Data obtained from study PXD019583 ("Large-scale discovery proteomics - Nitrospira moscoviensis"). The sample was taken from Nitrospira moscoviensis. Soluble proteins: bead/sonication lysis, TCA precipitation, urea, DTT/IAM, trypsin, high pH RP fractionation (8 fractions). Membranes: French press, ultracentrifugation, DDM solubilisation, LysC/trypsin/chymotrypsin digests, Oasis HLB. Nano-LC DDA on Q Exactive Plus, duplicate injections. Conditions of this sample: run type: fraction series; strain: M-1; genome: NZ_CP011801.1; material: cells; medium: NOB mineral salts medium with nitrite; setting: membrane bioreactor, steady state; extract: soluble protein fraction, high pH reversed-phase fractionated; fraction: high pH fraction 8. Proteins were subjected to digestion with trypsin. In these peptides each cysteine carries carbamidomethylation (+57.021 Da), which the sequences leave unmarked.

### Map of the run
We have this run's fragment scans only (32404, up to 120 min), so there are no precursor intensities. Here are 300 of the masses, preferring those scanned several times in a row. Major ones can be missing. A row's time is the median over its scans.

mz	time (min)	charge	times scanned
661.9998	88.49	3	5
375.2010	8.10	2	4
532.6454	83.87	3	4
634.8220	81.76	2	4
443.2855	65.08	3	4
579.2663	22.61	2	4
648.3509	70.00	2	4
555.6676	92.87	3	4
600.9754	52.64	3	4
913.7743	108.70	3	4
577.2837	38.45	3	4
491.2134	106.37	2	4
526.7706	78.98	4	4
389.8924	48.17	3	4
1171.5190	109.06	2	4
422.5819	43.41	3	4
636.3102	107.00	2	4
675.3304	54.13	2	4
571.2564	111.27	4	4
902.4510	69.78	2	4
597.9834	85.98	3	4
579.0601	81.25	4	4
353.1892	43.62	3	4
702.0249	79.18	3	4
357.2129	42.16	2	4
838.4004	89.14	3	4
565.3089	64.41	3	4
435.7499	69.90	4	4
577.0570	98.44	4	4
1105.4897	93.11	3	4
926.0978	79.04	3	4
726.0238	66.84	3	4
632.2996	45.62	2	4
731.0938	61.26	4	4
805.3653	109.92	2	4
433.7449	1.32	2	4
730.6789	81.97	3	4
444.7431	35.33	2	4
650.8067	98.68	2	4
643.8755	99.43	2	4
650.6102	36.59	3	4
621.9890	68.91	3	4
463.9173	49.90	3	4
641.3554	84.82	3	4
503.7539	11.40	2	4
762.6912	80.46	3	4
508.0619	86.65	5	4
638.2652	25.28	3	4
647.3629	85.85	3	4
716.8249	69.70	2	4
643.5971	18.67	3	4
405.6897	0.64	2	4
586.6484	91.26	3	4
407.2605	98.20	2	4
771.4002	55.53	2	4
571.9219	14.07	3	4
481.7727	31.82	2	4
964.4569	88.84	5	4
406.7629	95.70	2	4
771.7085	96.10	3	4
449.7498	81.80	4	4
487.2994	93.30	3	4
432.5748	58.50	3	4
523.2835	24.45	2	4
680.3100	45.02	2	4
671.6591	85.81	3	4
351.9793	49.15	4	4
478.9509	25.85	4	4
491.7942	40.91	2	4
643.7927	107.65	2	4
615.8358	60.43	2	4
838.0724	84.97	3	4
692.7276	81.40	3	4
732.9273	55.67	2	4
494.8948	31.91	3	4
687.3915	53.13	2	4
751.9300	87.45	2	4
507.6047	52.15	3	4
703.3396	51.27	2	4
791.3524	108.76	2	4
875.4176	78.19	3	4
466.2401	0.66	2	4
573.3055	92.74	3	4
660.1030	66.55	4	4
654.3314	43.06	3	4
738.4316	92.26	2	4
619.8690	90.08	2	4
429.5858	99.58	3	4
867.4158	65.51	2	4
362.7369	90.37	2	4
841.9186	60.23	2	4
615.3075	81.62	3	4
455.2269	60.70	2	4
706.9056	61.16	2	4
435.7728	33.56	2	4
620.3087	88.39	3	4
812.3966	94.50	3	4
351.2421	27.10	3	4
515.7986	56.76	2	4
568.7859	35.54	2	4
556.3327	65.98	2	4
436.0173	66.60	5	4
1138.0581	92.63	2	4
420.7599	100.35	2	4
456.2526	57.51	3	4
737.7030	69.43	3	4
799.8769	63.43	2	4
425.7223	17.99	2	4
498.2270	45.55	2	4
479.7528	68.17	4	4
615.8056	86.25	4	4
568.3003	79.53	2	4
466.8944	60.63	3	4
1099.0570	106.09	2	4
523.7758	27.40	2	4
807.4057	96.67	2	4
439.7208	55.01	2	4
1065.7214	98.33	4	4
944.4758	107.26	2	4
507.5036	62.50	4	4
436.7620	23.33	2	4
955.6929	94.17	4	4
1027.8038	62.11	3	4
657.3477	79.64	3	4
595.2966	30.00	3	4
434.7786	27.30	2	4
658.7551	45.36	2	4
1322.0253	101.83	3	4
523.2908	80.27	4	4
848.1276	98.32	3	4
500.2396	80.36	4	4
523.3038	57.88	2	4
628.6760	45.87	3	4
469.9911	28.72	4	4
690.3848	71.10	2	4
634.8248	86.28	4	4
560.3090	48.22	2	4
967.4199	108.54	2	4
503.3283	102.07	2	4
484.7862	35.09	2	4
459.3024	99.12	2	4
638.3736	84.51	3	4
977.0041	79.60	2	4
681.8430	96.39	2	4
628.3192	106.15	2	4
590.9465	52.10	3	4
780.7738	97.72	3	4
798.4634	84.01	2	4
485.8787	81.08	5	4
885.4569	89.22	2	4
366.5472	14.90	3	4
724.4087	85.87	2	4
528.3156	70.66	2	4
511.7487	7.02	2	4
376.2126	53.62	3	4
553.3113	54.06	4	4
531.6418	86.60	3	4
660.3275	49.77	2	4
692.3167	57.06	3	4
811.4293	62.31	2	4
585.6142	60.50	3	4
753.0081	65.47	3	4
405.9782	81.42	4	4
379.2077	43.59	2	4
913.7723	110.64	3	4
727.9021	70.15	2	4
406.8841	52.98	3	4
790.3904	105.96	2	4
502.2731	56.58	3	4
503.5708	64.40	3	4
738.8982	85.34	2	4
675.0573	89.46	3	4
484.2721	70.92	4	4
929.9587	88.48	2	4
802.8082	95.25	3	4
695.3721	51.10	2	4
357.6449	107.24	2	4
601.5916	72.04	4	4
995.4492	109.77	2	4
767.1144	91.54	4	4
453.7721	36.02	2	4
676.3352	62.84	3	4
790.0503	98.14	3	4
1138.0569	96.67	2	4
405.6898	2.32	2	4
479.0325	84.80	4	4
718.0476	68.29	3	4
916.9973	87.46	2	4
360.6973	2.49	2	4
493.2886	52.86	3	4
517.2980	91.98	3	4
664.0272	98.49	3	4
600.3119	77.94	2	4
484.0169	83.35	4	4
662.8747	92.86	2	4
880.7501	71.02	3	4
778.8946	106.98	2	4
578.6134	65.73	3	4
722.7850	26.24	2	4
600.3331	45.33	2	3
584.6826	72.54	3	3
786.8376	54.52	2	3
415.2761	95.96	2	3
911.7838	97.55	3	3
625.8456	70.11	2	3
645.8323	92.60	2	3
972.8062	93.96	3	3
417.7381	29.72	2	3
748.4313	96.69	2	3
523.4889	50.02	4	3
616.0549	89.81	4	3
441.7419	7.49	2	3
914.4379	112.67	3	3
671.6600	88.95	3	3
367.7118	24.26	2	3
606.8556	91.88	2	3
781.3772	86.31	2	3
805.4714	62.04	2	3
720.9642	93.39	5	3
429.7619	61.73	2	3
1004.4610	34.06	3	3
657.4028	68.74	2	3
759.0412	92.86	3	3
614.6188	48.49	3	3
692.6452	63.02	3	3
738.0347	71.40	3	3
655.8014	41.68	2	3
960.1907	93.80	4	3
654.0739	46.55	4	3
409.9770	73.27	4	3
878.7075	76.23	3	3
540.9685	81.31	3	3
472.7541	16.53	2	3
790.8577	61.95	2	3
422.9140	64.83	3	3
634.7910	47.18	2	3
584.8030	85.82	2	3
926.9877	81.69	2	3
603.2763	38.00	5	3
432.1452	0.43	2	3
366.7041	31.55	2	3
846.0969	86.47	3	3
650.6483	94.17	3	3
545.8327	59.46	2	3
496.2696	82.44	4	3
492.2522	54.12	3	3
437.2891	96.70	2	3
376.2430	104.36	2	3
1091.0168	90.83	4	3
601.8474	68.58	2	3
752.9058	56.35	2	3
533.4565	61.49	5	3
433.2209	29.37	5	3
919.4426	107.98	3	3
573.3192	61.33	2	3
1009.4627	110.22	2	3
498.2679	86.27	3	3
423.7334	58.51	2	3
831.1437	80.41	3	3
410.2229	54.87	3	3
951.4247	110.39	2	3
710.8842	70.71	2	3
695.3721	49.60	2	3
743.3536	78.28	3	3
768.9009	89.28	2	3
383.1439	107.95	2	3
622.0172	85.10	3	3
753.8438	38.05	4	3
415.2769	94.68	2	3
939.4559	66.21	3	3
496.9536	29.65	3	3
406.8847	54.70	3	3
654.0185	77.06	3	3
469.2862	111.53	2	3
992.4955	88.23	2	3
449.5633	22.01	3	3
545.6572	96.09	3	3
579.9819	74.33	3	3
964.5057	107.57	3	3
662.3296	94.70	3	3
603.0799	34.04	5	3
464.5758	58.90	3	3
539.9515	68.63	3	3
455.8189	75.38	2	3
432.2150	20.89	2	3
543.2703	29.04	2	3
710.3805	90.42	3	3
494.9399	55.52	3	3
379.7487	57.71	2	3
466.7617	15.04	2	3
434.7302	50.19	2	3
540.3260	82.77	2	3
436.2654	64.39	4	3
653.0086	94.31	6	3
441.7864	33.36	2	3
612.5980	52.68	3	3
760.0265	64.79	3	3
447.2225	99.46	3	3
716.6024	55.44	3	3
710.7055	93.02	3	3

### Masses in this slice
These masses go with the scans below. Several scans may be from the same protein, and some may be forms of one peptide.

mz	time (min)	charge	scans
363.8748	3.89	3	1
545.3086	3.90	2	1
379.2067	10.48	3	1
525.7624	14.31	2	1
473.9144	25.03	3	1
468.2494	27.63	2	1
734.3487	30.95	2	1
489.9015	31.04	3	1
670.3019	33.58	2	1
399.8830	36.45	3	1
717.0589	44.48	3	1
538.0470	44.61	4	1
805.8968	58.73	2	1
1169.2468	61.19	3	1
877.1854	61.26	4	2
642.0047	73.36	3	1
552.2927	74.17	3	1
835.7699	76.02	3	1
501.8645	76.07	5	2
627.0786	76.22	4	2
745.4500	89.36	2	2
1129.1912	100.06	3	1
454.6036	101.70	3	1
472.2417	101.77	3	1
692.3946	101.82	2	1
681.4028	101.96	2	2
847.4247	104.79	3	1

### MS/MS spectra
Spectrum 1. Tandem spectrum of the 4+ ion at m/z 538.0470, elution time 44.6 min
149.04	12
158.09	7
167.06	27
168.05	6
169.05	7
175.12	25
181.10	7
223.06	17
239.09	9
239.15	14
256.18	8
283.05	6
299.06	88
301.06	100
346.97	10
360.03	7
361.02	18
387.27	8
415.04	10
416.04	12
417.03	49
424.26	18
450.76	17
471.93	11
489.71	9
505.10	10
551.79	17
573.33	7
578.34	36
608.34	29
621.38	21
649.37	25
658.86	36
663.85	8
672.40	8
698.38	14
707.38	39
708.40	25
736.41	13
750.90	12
Assignment: VRPAPGASPTLSDREVEVLR - almost certain, 99%
Source protein: Putative Fimbriae Z protein (NITMOv2_3919, A0A0K2GHG9)
Marked peaks:
- 158.09: y1-NH3
- 175.12: y1
- 239.15: b2-NH3
- 256.18: b2
- 387.27: y3
- 424.26: b4
- 450.76: y7++
- 471.93: y12+++
- 551.79: y9++
- 578.34: b6
- 608.34: y10++
- 621.38: a7
- 649.37: b7
- 658.86: y11++
- 698.38: y12-H2O++
- 707.38: y12++
- 736.41: b8
- 750.90: y13++

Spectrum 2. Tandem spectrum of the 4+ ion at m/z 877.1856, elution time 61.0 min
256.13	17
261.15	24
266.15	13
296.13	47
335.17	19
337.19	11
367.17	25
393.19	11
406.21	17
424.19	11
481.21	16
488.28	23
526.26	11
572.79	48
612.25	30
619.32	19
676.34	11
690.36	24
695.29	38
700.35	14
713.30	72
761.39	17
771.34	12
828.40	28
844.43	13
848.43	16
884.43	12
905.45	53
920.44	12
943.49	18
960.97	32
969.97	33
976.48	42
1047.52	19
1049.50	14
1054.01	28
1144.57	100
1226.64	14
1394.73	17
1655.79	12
Assignment: SHAAGGMTPPAALTPSHAPSVPAPSAPAAGSAAMNINK - almost certain, 99%
Source protein: Uncharacterized protein (NITMOv2_0954, A0A0K2G8V4)
Marked peaks:
- 256.13: int(APS)
- 261.15: y2
- 266.15: int(PPA)
- 296.13: b3
- 337.19: int(PPAA)
- 367.17: b4
- 393.19: int(PSHA)
- 424.19: b5
- 481.21: b6
- 488.28: y4
- 572.79: y12++
- 612.25: b7
- 619.32: y5
- 690.36: y6
- 695.29: b8-H2O
- 700.35: y15++
- 713.30: b8
- 761.39: y7
- 828.40: b18++
- 848.43: y8
- 905.45: y9
- 920.44: b20++
- 960.97: b21-H2O++
- 969.97: b21++
- 976.48: y10
- 1047.52: y11
- 1054.01: b23++
- 1144.57: y12
- 1655.79: b18

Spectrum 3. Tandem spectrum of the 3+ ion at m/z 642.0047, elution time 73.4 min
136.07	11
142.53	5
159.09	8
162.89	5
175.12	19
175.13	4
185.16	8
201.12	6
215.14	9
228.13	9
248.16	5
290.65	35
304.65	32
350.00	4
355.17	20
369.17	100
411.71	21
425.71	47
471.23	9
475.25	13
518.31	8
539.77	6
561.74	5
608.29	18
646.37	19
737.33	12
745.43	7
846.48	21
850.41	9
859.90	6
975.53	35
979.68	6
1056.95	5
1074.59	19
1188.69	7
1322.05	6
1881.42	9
Assignment: NREAHELVETVQMVLR - almost certain, 99%
Source protein: Putative Fimbriae Z protein (NITMOv2_3919, A0A0K2GHG9)
Marked peaks:
- 175.12: y1
- 201.12: int(TV)
- 228.13: int(VQ)
- 304.65: b5++
- 369.17: b6++
- 425.71: b7++
- 471.23: b4
- 475.25: b8++
- 518.31: y4
- 539.77: b9++
- 608.29: b5
- 646.37: y5
- 737.33: b6
- 745.43: y6
- 846.48: y7
- 850.41: b7
- 975.53: y8
- 1074.59: y9

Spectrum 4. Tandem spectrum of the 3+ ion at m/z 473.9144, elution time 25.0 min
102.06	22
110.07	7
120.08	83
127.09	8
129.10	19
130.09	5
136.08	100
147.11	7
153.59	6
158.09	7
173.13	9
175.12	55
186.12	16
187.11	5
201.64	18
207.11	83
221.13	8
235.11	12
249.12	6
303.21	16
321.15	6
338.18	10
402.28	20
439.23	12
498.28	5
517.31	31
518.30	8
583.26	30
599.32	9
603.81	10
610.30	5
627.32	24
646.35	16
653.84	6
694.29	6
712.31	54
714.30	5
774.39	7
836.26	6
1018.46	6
Assignment: NVRQEFEDVKR - almost certain, 99%
Source protein: Uncharacterized protein (NITMOv2_0954, A0A0K2G8V4)
Marked peaks:
- 102.06: immonium E
- 120.08: immonium F
- 158.09: y1-NH3
- 175.12: y1
- 186.12: a2
- 201.64: y3++
- 303.21: y2
- 402.28: y3
- 498.28: b4
- 517.31: y4
- 603.81: y9++
- 610.30: b5-NH3
- 627.32: b5
- 646.35: y5
- 774.39: b6
- 1018.46: b8

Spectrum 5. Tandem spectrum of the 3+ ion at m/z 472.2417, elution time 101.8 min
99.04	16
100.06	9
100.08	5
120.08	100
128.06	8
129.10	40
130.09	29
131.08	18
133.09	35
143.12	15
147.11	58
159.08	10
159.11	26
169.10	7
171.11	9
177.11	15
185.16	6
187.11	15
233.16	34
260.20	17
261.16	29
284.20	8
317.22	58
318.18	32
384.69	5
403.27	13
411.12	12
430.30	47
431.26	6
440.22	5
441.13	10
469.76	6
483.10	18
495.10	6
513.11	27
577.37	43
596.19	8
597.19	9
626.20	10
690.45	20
Assignment: VSASDLVLFLGLK, carrying an iron(III) ion in place of three protons (+52.911 Da) at an undetermined site - highly likely, 90%
Source protein: Uncharacterized protein (NITMOv2_0954, A0A0K2G8V4)
Marked peaks:
- 120.08: immonium F
- 129.10: y1-H2O
- 130.09: y1-NH3
- 131.08: int(SA-CO)
- 143.12: int(LG-CO)
- 147.11: y1
- 159.08: int(SA)
- 159.11: y3++
- 169.10: b2-H2O
- 171.11: int(LG)
- 187.11: b2
- 233.16: int(LF-CO)
- 260.20: y2
- 261.16: int(LF)
- 284.20: int(LGL)
- 317.22: y3
- 318.18: int(FLG)
- 430.30: y4
- 431.26: int(LFLG)
- 495.10: b5-H2O
- 513.11: b5
- 577.37: y5
- 626.20: b6
- 690.45: y6

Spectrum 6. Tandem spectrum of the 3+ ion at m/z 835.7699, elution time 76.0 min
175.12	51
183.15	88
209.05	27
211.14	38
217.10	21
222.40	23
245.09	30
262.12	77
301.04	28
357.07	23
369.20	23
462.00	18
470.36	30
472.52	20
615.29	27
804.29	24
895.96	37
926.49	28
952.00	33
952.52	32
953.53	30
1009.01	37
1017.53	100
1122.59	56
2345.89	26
Assignment: FNPIMLAMRPHIGTPAFIEGHR - highly likely, 90%
Source protein: Putative Oxidoreductase, Gfo/Idh/MocA family (NITMOv2_3534, A0A0K2GG66)
Marked peaks:
- 175.12: y1
- 183.15: int(PI-CO)
- 211.14: int(PI)
- 245.09: b2-NH3
- 262.12: b2
- 369.20: y3
- 926.49: y8
- 952.00: y17++
- 1009.01: y18-NH3++
- 1017.53: y18++
- 1122.59: y20++

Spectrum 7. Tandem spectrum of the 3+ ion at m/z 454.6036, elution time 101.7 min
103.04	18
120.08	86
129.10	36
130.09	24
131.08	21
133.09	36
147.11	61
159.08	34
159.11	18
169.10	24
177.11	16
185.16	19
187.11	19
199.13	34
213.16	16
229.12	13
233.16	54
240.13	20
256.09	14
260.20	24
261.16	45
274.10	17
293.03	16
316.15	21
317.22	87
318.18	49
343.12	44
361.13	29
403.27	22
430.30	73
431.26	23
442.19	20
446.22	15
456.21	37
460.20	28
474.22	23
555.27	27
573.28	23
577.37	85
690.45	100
Relative to scan 5, this peptide measures about 52.91 Da lighter. Shared peaks include that scan's b2, y1, y2, y3, y3++, y4, y5 and y6. Moved by the same mass: that scan's b5 to 460.20, b6 to 573.28.
Assignment: VSASDLVLFLGLK - almost certain, 99%
Source protein: Uncharacterized protein (NITMOv2_0954, A0A0K2G8V4)
Marked peaks:
- 120.08: immonium F
- 129.10: y1-H2O
- 130.09: y1-NH3
- 131.08: int(SA-CO)
- 147.11: y1
- 159.08: int(SA)
- 159.11: y3++
- 169.10: b2-H2O
- 185.16: int(LV-CO)
- 187.11: b2
- 213.16: int(LV)
- 229.12: int(DL)
- 233.16: int(LF-CO)
- 240.13: b3-H2O
- 256.09: int(ASD-H2O)
- 260.20: y2
- 261.16: int(LF)
- 274.10: int(ASD)
- 316.15: int(SDL)
- 317.22: y3
- 318.18: int(FLG)
- 361.13: int(SASD)
- 430.30: y4
- 442.19: b5-H2O
- 460.20: b5
- 555.27: b6-H2O
- 573.28: b6
- 577.37: y5
- 690.45: y6

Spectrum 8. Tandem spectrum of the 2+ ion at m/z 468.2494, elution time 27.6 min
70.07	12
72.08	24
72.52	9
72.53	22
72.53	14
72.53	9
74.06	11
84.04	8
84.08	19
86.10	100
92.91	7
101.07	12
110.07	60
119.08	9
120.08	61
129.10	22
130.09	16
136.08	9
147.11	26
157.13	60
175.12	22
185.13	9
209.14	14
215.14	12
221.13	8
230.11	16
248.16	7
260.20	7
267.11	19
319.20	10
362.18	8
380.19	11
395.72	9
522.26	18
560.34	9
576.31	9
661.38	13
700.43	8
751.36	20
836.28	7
Assignment: AITQFAER - highly likely, 85%
Source protein: Putative Oxidoreductase, Gfo/Idh/MocA family (NITMOv2_3534, A0A0K2GG66)
Marked peaks:
- 74.06: immonium T
- 84.04: immonium E-H2O
- 86.10: immonium L/I
- 101.07: immonium Q
- 120.08: immonium F
- 157.13: a2
- 175.12: y1
- 185.13: b2
- 522.26: y4
- 751.36: y6

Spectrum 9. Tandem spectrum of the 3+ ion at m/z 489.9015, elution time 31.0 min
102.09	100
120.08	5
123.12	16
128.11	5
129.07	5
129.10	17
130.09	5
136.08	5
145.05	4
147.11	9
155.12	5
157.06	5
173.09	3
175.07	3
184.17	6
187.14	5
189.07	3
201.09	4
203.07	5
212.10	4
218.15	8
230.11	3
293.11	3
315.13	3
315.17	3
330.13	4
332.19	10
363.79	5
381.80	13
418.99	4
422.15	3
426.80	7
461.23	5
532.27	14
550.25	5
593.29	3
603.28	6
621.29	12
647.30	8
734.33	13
Assignment: KYEEALSDAENAK - almost certain, 99%
Source protein: Uncharacterized protein (NITMOv2_0954, A0A0K2G8V4)
Marked peaks:
- 129.10: y1-H2O
- 130.09: y1-NH3
- 136.08: immonium Y
- 147.11: y1
- 218.15: y2
- 315.13: int(AEN)
- 315.17: y3-NH3
- 330.13: int(EEA)
- 332.19: y3
- 422.15: int(YEE)
- 461.23: y4
- 532.27: y5
- 550.25: b4
- 593.29: a5
- 603.28: b5-H2O
- 621.29: b5
- 647.30: y6
- 734.33: y7

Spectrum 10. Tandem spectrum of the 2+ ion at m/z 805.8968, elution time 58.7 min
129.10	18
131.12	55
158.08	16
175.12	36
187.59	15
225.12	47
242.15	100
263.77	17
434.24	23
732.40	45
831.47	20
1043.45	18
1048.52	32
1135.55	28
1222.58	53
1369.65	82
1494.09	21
Assignment: IQFSSGCVANLTASR - almost certain, 99%
Source protein: Putative Oxidoreductase, Gfo/Idh/MocA family (NITMOv2_3534, A0A0K2GG66)
Marked peaks:
- 175.12: y1
- 225.12: b2-NH3
- 242.15: b2
- 434.24: y4
- 732.40: y7
- 831.47: y8
- 1048.52: y10
- 1135.55: y11
- 1222.58: y12
- 1369.65: y13

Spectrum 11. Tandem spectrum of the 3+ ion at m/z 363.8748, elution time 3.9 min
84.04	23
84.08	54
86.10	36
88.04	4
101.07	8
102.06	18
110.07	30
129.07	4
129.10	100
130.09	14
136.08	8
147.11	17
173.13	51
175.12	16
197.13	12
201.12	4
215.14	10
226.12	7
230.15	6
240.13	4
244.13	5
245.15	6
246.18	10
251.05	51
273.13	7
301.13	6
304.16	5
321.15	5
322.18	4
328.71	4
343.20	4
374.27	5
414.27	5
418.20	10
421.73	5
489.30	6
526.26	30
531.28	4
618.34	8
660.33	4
Assignment: TKELEDKVK - almost certain, 99%
Source protein: Uncharacterized protein (NITMOv2_0954, A0A0K2G8V4)
Marked peaks:
- 84.04: immonium E-H2O
- 84.08: immonium K-NH3
- 86.10: immonium L/I
- 88.04: immonium D
- 102.06: immonium E
- 129.10: y1-H2O
- 130.09: y1-NH3
- 147.11: y1
- 230.15: b2
- 245.15: y4++
- 246.18: y2
- 374.27: y3
- 421.73: y7-H2O++
- 489.30: y4
- 618.34: y5

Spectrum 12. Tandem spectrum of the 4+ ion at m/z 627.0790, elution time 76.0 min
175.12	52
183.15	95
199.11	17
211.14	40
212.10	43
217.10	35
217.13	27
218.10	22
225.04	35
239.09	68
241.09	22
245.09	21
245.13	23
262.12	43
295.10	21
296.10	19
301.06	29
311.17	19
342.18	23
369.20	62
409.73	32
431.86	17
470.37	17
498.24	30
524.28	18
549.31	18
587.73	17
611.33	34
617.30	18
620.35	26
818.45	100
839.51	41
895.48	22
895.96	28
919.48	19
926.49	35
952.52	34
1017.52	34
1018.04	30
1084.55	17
Same neutral mass as scan 6, in a different charge state and at about the same time. The peaks in common include scan 6's b2, y1, y3, y8 and y18++.
Assignment: FNPIMLAMRPHIGTPAFIEGHR - highly likely, 90%
Source protein: Putative Oxidoreductase, Gfo/Idh/MocA family (NITMOv2_3534, A0A0K2GG66)
Marked peaks:
- 175.12: y1
- 245.09: b2-NH3
- 262.12: b2
- 369.20: y3
- 498.24: y4
- 611.33: y5
- 895.48: y16++
- 926.49: y8
- 1017.52: y18++
- 1084.55: y10

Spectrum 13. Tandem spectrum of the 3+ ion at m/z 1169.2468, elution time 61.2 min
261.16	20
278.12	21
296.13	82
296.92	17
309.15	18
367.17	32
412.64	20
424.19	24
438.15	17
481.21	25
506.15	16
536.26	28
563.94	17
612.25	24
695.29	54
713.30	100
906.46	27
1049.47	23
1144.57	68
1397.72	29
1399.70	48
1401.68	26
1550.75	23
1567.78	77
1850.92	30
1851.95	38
The same neutral mass as scan 2, in a different charge state and at about the same time. Recurring here: scan 2's b3, b4, b5, b6, b7, b8, y2 and y12.
Assignment: SHAAGGMTPPAALTPSHAPSVPAPSAPAAGSAAMNINK - highly likely, 90%
Source protein: Uncharacterized protein (NITMOv2_0954, A0A0K2G8V4)
Marked peaks:
- 261.16: y2
- 278.12: b3-H2O
- 296.13: b3
- 367.17: b4
- 424.19: b5
- 481.21: b6
- 612.25: b7
- 695.29: b8-H2O
- 713.30: b8
- 1049.47: b12
- 1144.57: y12
- 1399.70: y15
- 1550.75: y17-NH3
- 1567.78: y17
- 1850.92: y20

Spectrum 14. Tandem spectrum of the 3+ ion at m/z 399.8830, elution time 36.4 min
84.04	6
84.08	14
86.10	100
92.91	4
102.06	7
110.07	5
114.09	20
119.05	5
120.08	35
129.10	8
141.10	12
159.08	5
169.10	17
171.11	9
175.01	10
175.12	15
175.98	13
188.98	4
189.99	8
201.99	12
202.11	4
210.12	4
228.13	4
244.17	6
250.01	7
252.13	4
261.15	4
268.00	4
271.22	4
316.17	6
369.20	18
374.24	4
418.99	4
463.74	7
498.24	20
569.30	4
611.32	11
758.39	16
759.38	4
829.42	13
Compared with scan 12, this peptide measures about 1307.66 Da lighter. Recurring here: scan 12's y1, y3, y4 and y5.
Assignment: IGTPAFIEGHR - almost certain, 99%
Source protein: Putative Oxidoreductase, Gfo/Idh/MocA family (NITMOv2_3534, A0A0K2GG66)
Marked peaks:
- 84.04: immonium E-H2O
- 86.10: immonium L/I
- 102.06: immonium E
- 110.07: immonium H
- 120.08: immonium F
- 141.10: int(PA-CO)
- 159.08: int(GT)
- 169.10: int(PA)
- 171.11: b2
- 175.12: y1
- 244.17: a3
- 316.17: int(PAF)
- 369.20: y3
- 463.74: y8++
- 498.24: y4
- 569.30: b6-H2O
- 611.32: y5
- 758.39: y6
- 829.42: y7

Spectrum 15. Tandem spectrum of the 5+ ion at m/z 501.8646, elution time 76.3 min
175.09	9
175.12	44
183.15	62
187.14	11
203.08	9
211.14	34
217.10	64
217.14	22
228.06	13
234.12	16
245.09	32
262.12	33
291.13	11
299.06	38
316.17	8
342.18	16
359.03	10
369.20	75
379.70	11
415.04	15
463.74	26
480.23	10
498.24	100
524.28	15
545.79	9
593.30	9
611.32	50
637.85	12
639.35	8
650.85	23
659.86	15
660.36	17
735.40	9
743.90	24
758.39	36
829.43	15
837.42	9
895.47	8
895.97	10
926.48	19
Same neutral mass as scan 12, in a different charge state and at about the same time. The peaks in common include that scan's b2, y1, y3, y4, y5 and y8.
Assignment: FNPIMLAMRPHIGTPAFIEGHR - highly likely, 90%
Source protein: Putative Oxidoreductase, Gfo/Idh/MocA family (NITMOv2_3534, A0A0K2GG66)
Marked peaks:
- 175.12: y1
- 183.15: int(PI-CO)
- 211.14: int(PI)
- 234.12: a2
- 245.09: b2-NH3
- 262.12: b2
- 316.17: int(MLA)
- 342.18: int(PIM)
- 369.20: y3
- 379.70: y6++
- 463.74: y8++
- 480.23: y4-H2O
- 498.24: y4
- 611.32: y5
- 758.39: y6
- 829.43: y7
- 926.48: y8

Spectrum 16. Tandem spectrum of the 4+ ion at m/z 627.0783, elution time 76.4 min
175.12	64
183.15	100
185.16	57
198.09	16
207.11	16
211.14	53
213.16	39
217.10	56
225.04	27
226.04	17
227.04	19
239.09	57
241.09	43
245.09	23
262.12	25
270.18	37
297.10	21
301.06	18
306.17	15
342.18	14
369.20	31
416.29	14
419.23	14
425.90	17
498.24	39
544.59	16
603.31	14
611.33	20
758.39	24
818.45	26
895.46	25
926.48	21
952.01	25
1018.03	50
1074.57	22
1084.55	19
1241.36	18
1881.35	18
Same neutral mass as scan 15, in a different charge state and at about the same time. Shared peaks include scan 15's b2, y1, y3, y4, y5, y6 and y8.
Assignment: FNPIMLAMRPHIGTPAFIEGHR - almost certain, 99%
Source protein: Putative Oxidoreductase, Gfo/Idh/MocA family (NITMOv2_3534, A0A0K2GG66)
Marked peaks:
- 175.12: y1
- 245.09: b2-NH3
- 262.12: b2
- 306.17: y5++
- 342.18: int(PIM)
- 369.20: y3
- 498.24: y4
- 603.31: b5
- 611.33: y5
- 758.39: y6
- 895.46: y16++
- 926.48: y8
- 952.01: y17++
- 1074.57: b9
- 1084.55: y10

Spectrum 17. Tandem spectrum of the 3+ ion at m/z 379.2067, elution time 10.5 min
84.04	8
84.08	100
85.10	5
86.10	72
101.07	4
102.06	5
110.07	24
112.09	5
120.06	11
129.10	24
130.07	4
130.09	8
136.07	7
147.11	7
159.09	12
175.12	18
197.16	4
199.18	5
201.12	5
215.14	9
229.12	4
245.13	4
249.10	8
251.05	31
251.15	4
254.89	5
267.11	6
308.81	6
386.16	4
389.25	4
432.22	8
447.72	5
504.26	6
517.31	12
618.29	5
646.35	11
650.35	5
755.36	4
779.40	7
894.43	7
Assignment: KLDEYRPSK - almost certain, 99%
Source protein: Radical SAM protein (NITMOv2_0728, A0A0K2G8I2)
Marked peaks:
- 84.04: immonium E-H2O
- 84.08: immonium K-NH3
- 86.10: immonium L/I
- 102.06: immonium E
- 112.09: immonium R-NH3
- 129.10: y1-H2O
- 130.09: y1-NH3
- 136.07: immonium Y
- 147.11: y1
- 447.72: y7++
- 504.26: y8++
- 650.35: y5
- 779.40: y6
- 894.43: y7

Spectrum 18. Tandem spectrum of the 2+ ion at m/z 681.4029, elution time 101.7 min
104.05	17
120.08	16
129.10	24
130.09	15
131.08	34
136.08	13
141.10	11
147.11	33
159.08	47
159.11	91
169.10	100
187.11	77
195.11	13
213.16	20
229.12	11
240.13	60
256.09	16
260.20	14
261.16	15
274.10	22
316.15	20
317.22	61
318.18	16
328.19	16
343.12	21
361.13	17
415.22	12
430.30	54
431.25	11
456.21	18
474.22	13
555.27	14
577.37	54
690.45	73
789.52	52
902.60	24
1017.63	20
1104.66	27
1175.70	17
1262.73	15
Same neutral mass as scan 7, at another charge and at about the same time. Shared peaks include that scan's b2, y1, y2, y3, y4, y5 and y6.
Assignment: VSASDLVLFLGLK - almost certain, 99%
Source protein: Uncharacterized protein (NITMOv2_0954, A0A0K2G8V4)
Marked peaks:
- 120.08: immonium F
- 129.10: y1-H2O
- 130.09: y1-NH3
- 131.08: int(SA-CO)
- 147.11: y1
- 159.08: int(SA)
- 159.11: a2
- 169.10: b2-H2O
- 187.11: b2
- 213.16: int(LV)
- 229.12: int(DL)
- 240.13: b3-H2O
- 256.09: int(ASD-H2O)
- 260.20: y2
- 261.16: int(LF)
- 274.10: int(ASD)
- 316.15: int(SDL)
- 317.22: y3
- 318.18: int(FLG)
- 328.19: int(DLV)
- 361.13: int(SASD)
- 430.30: y4
- 555.27: b6-H2O
- 577.37: y5
- 690.45: y6
- 789.52: y7
- 902.60: y8
- 1017.63: y9
- 1104.66: y10
- 1175.70: y11
- 1262.73: y12

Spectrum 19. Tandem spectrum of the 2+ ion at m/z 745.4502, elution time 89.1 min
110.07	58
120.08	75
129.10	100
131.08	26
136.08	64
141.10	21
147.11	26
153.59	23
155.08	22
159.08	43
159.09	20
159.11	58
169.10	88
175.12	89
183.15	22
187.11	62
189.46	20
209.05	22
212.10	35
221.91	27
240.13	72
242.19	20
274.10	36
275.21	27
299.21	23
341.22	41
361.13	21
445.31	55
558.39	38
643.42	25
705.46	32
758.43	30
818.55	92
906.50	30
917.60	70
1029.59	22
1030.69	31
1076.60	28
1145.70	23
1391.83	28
Compared with scan 18, this peptide measures about 128.09 Da heavier. The peaks in common include scan 18's b2 and y1. Moved by the same mass: that scan's y3 to 445.31 (y4 here), y4 to 558.39 (y5 here), y5 to 705.46 (y6 here), y6 to 818.55 (y7 here), y7 to 917.60 (y8 here).
Assignment: VSASDLVLFLGLKK - almost certain, 99%
Source protein: Uncharacterized protein (NITMOv2_0954, A0A0K2G8V4)
Marked peaks:
- 120.08: immonium F
- 129.10: y1-H2O
- 131.08: int(SA-CO)
- 147.11: y1
- 159.08: int(SA)
- 159.11: a2
- 169.10: b2-H2O
- 187.11: b2
- 240.13: b3-H2O
- 274.10: int(ASD)
- 275.21: y2
- 299.21: int(GLK)
- 361.13: int(SASD)
- 445.31: y4
- 558.39: y5
- 705.46: y6
- 818.55: y7
- 917.60: y8
- 1030.69: y9
- 1145.70: y10

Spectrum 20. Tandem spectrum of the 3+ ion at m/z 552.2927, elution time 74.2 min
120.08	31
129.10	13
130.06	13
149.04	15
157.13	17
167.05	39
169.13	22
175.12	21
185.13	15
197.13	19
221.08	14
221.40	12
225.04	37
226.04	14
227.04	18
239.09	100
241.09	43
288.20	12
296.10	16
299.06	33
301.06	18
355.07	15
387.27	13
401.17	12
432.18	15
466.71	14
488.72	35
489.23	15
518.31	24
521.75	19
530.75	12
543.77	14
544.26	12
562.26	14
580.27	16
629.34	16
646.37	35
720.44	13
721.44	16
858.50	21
Assignment: EAHELVETVQMVLR with an M+1 precursor - highly likely, 90%
Source protein: Putative Fimbriae Z protein (NITMOv2_3919, A0A0K2GHG9)
Marked peaks:
- 175.12: y1
- 288.20: y2
- 387.27: y3
- 518.31: y4
- 562.26: b5-H2O
- 580.27: b5
- 629.34: y5-NH3
- 646.37: y5

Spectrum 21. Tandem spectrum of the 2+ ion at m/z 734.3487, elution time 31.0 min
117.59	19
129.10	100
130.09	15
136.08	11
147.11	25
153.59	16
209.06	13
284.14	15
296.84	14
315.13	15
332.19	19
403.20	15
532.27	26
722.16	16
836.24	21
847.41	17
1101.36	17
The same neutral mass as scan 9, in a different charge state and at about the same time. The peaks in common include scan 9's y1, y3 and y5.
Assignment: KYEEALSDAENAK - highly likely, 90%
Source protein: Uncharacterized protein (NITMOv2_0954, A0A0K2G8V4)
Marked peaks:
- 129.10: y1-H2O
- 130.09: y1-NH3
- 136.08: immonium Y
- 147.11: y1
- 315.13: int(AEN)
- 332.19: y3
- 403.20: b3-H2O
- 532.27: y5
- 847.41: y8

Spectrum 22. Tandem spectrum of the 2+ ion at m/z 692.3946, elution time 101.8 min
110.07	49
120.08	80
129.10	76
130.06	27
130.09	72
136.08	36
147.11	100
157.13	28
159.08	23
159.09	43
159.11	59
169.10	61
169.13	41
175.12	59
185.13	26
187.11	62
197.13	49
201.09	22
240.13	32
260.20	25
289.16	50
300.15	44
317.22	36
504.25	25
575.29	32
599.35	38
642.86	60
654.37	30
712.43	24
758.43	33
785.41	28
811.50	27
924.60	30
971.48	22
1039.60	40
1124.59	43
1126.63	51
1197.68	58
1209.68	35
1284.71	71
Assignment: no confident match

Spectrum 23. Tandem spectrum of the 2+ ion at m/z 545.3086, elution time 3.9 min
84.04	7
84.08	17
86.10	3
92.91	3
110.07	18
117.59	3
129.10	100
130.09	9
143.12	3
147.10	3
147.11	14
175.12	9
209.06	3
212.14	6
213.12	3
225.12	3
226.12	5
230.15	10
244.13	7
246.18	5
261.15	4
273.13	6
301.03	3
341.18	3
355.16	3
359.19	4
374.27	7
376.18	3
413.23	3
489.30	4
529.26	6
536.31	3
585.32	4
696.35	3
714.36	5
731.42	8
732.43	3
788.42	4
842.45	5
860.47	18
Same neutral mass as scan 11, in a different charge state and at about the same time. Recurring here: scan 11's b2, y1, y2, y3 and y4.
Assignment: TKELEDKVK - almost certain, 99%
Source protein: Uncharacterized protein (NITMOv2_0954, A0A0K2G8V4)
Marked peaks:
- 84.04: immonium E-H2O
- 84.08: immonium K-NH3
- 86.10: immonium L/I
- 129.10: y1-H2O
- 130.09: y1-NH3
- 147.11: y1
- 212.14: b2-H2O
- 213.12: b2-NH3
- 230.15: b2
- 246.18: y2
- 341.18: b3-H2O
- 359.19: b3
- 374.27: y3
- 489.30: y4
- 536.31: precursor-H2O++
- 731.42: y6
- 842.45: y7-H2O
- 860.47: y7

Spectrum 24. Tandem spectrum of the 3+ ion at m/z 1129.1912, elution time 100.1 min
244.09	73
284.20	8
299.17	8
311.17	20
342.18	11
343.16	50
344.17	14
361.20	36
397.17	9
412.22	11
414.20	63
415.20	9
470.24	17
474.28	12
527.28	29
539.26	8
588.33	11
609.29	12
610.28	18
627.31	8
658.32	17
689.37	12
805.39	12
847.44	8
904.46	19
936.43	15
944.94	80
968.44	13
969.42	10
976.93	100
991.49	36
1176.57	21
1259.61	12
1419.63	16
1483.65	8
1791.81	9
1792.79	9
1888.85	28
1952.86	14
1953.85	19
Assignment: unidentified

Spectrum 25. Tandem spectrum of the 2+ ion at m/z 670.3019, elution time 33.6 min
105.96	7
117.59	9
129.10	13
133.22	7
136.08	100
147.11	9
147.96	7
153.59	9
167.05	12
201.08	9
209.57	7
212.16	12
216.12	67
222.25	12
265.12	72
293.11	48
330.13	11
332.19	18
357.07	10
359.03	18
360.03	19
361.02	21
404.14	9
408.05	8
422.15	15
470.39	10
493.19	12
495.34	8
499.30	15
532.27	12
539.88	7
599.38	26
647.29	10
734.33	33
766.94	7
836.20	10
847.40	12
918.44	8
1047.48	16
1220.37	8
Against scan 9, the neutral mass is about 128.09 Da lighter. Shared peaks include scan 9's y1, y3, y5, y6 and y7. Shifted by that mass: that scan's b4 to 422.15 (b3 here), b5 to 493.19 (b4 here).
Assignment: YEEALSDAENAK - almost certain, 99%
Source protein: Uncharacterized protein (NITMOv2_0954, A0A0K2G8V4)
Marked peaks:
- 129.10: y1-H2O
- 136.08: immonium Y
- 147.11: y1
- 201.08: int(EA)
- 265.12: a2
- 293.11: b2
- 330.13: int(EEA)
- 332.19: y3
- 404.14: b3-H2O
- 422.15: b3
- 493.19: b4
- 532.27: y5
- 647.29: y6
- 734.33: y7
- 847.40: y8
- 918.44: y9
- 1047.48: y10

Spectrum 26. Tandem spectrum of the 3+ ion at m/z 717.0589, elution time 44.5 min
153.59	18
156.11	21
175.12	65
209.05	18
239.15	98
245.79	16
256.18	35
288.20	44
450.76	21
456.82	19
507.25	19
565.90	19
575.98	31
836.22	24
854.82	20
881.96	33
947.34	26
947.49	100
Same neutral mass as scan 1, at another charge and at about the same time. Shared peaks include that scan's b2, y1 and y7++.
Assignment: VRPAPGASPTLSDREVEVLR - highly likely, 90%
Source protein: Putative Fimbriae Z protein (NITMOv2_3919, A0A0K2GHG9)
Marked peaks:
- 175.12: y1
- 239.15: b2-NH3
- 256.18: b2
- 288.20: y2
- 450.76: y7++
- 881.96: b17++
- 947.49: y18++

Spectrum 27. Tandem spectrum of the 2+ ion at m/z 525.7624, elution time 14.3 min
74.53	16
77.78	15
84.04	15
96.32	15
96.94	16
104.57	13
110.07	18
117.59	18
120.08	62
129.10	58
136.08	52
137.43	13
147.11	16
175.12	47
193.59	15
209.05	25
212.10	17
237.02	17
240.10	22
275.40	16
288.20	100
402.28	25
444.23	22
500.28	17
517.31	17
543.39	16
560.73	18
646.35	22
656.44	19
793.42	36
Against scan 4, this peptide measures about 369.21 Da lighter. Recurring here: scan 4's y1, y3, y4 and y5.
Assignment: QEFEDVKR - almost certain, 99%
Source protein: Uncharacterized protein (NITMOv2_0954, A0A0K2G8V4)
Marked peaks:
- 84.04: immonium E-H2O
- 120.08: immonium F
- 175.12: y1
- 240.10: b2-H2O
- 402.28: y3
- 500.28: y4-NH3
- 517.31: y4
- 646.35: y5
- 793.42: y6

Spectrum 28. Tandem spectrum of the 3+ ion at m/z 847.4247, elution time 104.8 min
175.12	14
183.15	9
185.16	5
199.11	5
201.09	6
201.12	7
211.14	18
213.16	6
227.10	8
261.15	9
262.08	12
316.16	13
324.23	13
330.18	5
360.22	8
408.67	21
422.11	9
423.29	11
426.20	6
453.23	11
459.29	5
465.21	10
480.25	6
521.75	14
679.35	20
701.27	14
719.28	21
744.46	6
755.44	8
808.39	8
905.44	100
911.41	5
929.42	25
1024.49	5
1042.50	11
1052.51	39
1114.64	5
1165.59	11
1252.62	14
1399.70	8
Assignment: TCCPSIPIIVFSLFPEAQYAAR - almost certain, 99%
Source protein: Putative Fimbriae Z protein (NITMOv2_3919, A0A0K2GHG9)
Marked peaks:
- 175.12: y1
- 183.15: int(IP-CO)
- 185.16: int(IV-CO)
- 199.11: int(PE-CO)
- 201.09: int(EA)
- 201.12: int(SI)
- 211.14: int(IP)
- 213.16: int(IV)
- 227.10: int(PE)
- 262.08: b2
- 324.23: int(IPI)
- 360.22: int(IVF)
- 422.11: b3
- 423.29: int(PIIV)
- 426.20: int(PEAQ)
- 453.23: y8++
- 480.25: y4
- 679.35: y6
- 701.27: b6-H2O
- 719.28: b6
- 808.39: y7
- 905.44: y8
- 911.41: b8-H2O
- 929.42: b8
- 1024.49: b9-H2O
- 1042.50: b9
- 1052.51: y9
- 1165.59: y10
- 1252.62: y11
- 1399.70: y12

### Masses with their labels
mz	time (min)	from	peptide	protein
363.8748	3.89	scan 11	TKELEDKVK	Uncharacterized protein (A0A0K2G8V4)
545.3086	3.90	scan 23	TKELEDKVK	Uncharacterized protein (A0A0K2G8V4)
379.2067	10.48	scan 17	KLDEYRPSK	Radical SAM protein (A0A0K2G8I2)
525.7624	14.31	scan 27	QEFEDVKR	Uncharacterized protein (A0A0K2G8V4)
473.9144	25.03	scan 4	NVRQEFEDVKR	Uncharacterized protein (A0A0K2G8V4)
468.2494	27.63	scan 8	AITQFAER	Putative Oxidoreductase, Gfo/Idh/MocA family (A0A0K2GG66)
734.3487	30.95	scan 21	KYEEALSDAENAK	Uncharacterized protein (A0A0K2G8V4)
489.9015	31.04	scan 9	KYEEALSDAENAK	Uncharacterized protein (A0A0K2G8V4)
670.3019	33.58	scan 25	YEEALSDAENAK	Uncharacterized protein (A0A0K2G8V4)
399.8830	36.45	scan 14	IGTPAFIEGHR	Putative Oxidoreductase, Gfo/Idh/MocA family (A0A0K2GG66)
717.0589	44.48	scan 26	VRPAPGASPTLSDREVEVLR	Putative Fimbriae Z protein (A0A0K2GHG9)
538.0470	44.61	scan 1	VRPAPGASPTLSDREVEVLR	Putative Fimbriae Z protein (A0A0K2GHG9)
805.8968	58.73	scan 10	IQFSSGCVANLTASR	Putative Oxidoreductase, Gfo/Idh/MocA family (A0A0K2GG66)
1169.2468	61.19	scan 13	SHAAGGMTPPAALTPSHAPSVPAPSAPAAGSAAMNINK	Uncharacterized protein (A0A0K2G8V4)
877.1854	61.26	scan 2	SHAAGGMTPPAALTPSHAPSVPAPSAPAAGSAAMNINK	Uncharacterized protein (A0A0K2G8V4)
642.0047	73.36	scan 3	NREAHELVETVQMVLR	Putative Fimbriae Z protein (A0A0K2GHG9)
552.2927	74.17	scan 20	EAHELVETVQMVLR with an M+1 precursor	Putative Fimbriae Z protein (A0A0K2GHG9)
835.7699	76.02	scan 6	FNPIMLAMRPHIGTPAFIEGHR	Putative Oxidoreductase, Gfo/Idh/MocA family (A0A0K2GG66)
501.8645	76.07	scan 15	FNPIMLAMRPHIGTPAFIEGHR	Putative Oxidoreductase, Gfo/Idh/MocA family (A0A0K2GG66)
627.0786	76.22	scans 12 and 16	FNPIMLAMRPHIGTPAFIEGHR	Putative Oxidoreductase, Gfo/Idh/MocA family (A0A0K2GG66)
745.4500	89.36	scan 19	VSASDLVLFLGLKK	Uncharacterized protein (A0A0K2G8V4)
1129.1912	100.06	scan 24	no label	-
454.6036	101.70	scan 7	VSASDLVLFLGLK	Uncharacterized protein (A0A0K2G8V4)
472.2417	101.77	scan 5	VSASDLVLFLGLK with an iron(III) ion in place of three protons (+52.911 Da); the site is not settled	Uncharacterized protein (A0A0K2G8V4)
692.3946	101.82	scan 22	no label	-
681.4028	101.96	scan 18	VSASDLVLFLGLK	Uncharacterized protein (A0A0K2G8V4)
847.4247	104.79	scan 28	TCCPSIPIIVFSLFPEAQYAAR	Putative Fimbriae Z protein (A0A0K2GHG9)

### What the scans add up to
- Scans 1, 3, 20, 26 and 28: 4 peptides of Putative Fimbriae Z protein (NITMOv2_3919, A0A0K2GHG9). These scans cover residues 71-92, 105-120 and 124-143 of its 195 residues.
- Scans 2, 4, 5, 7, 9, 11, 13, 18, 19, 21, 23, 25 and 27: 8 peptides of Uncharacterized protein (NITMOv2_0954, A0A0K2G8V4). These scans cover residues 24-36, 92-100, 108-118 and 138-189 of its 229 residues.
- Scans 6, 8, 10, 12, 14, 15 and 16: 4 peptides of Putative Oxidoreductase, Gfo/Idh/MocA family (NITMOv2_3534, A0A0K2GG66). These scans cover residues 124-145, 200-214 and 306-313 of its 317 residues.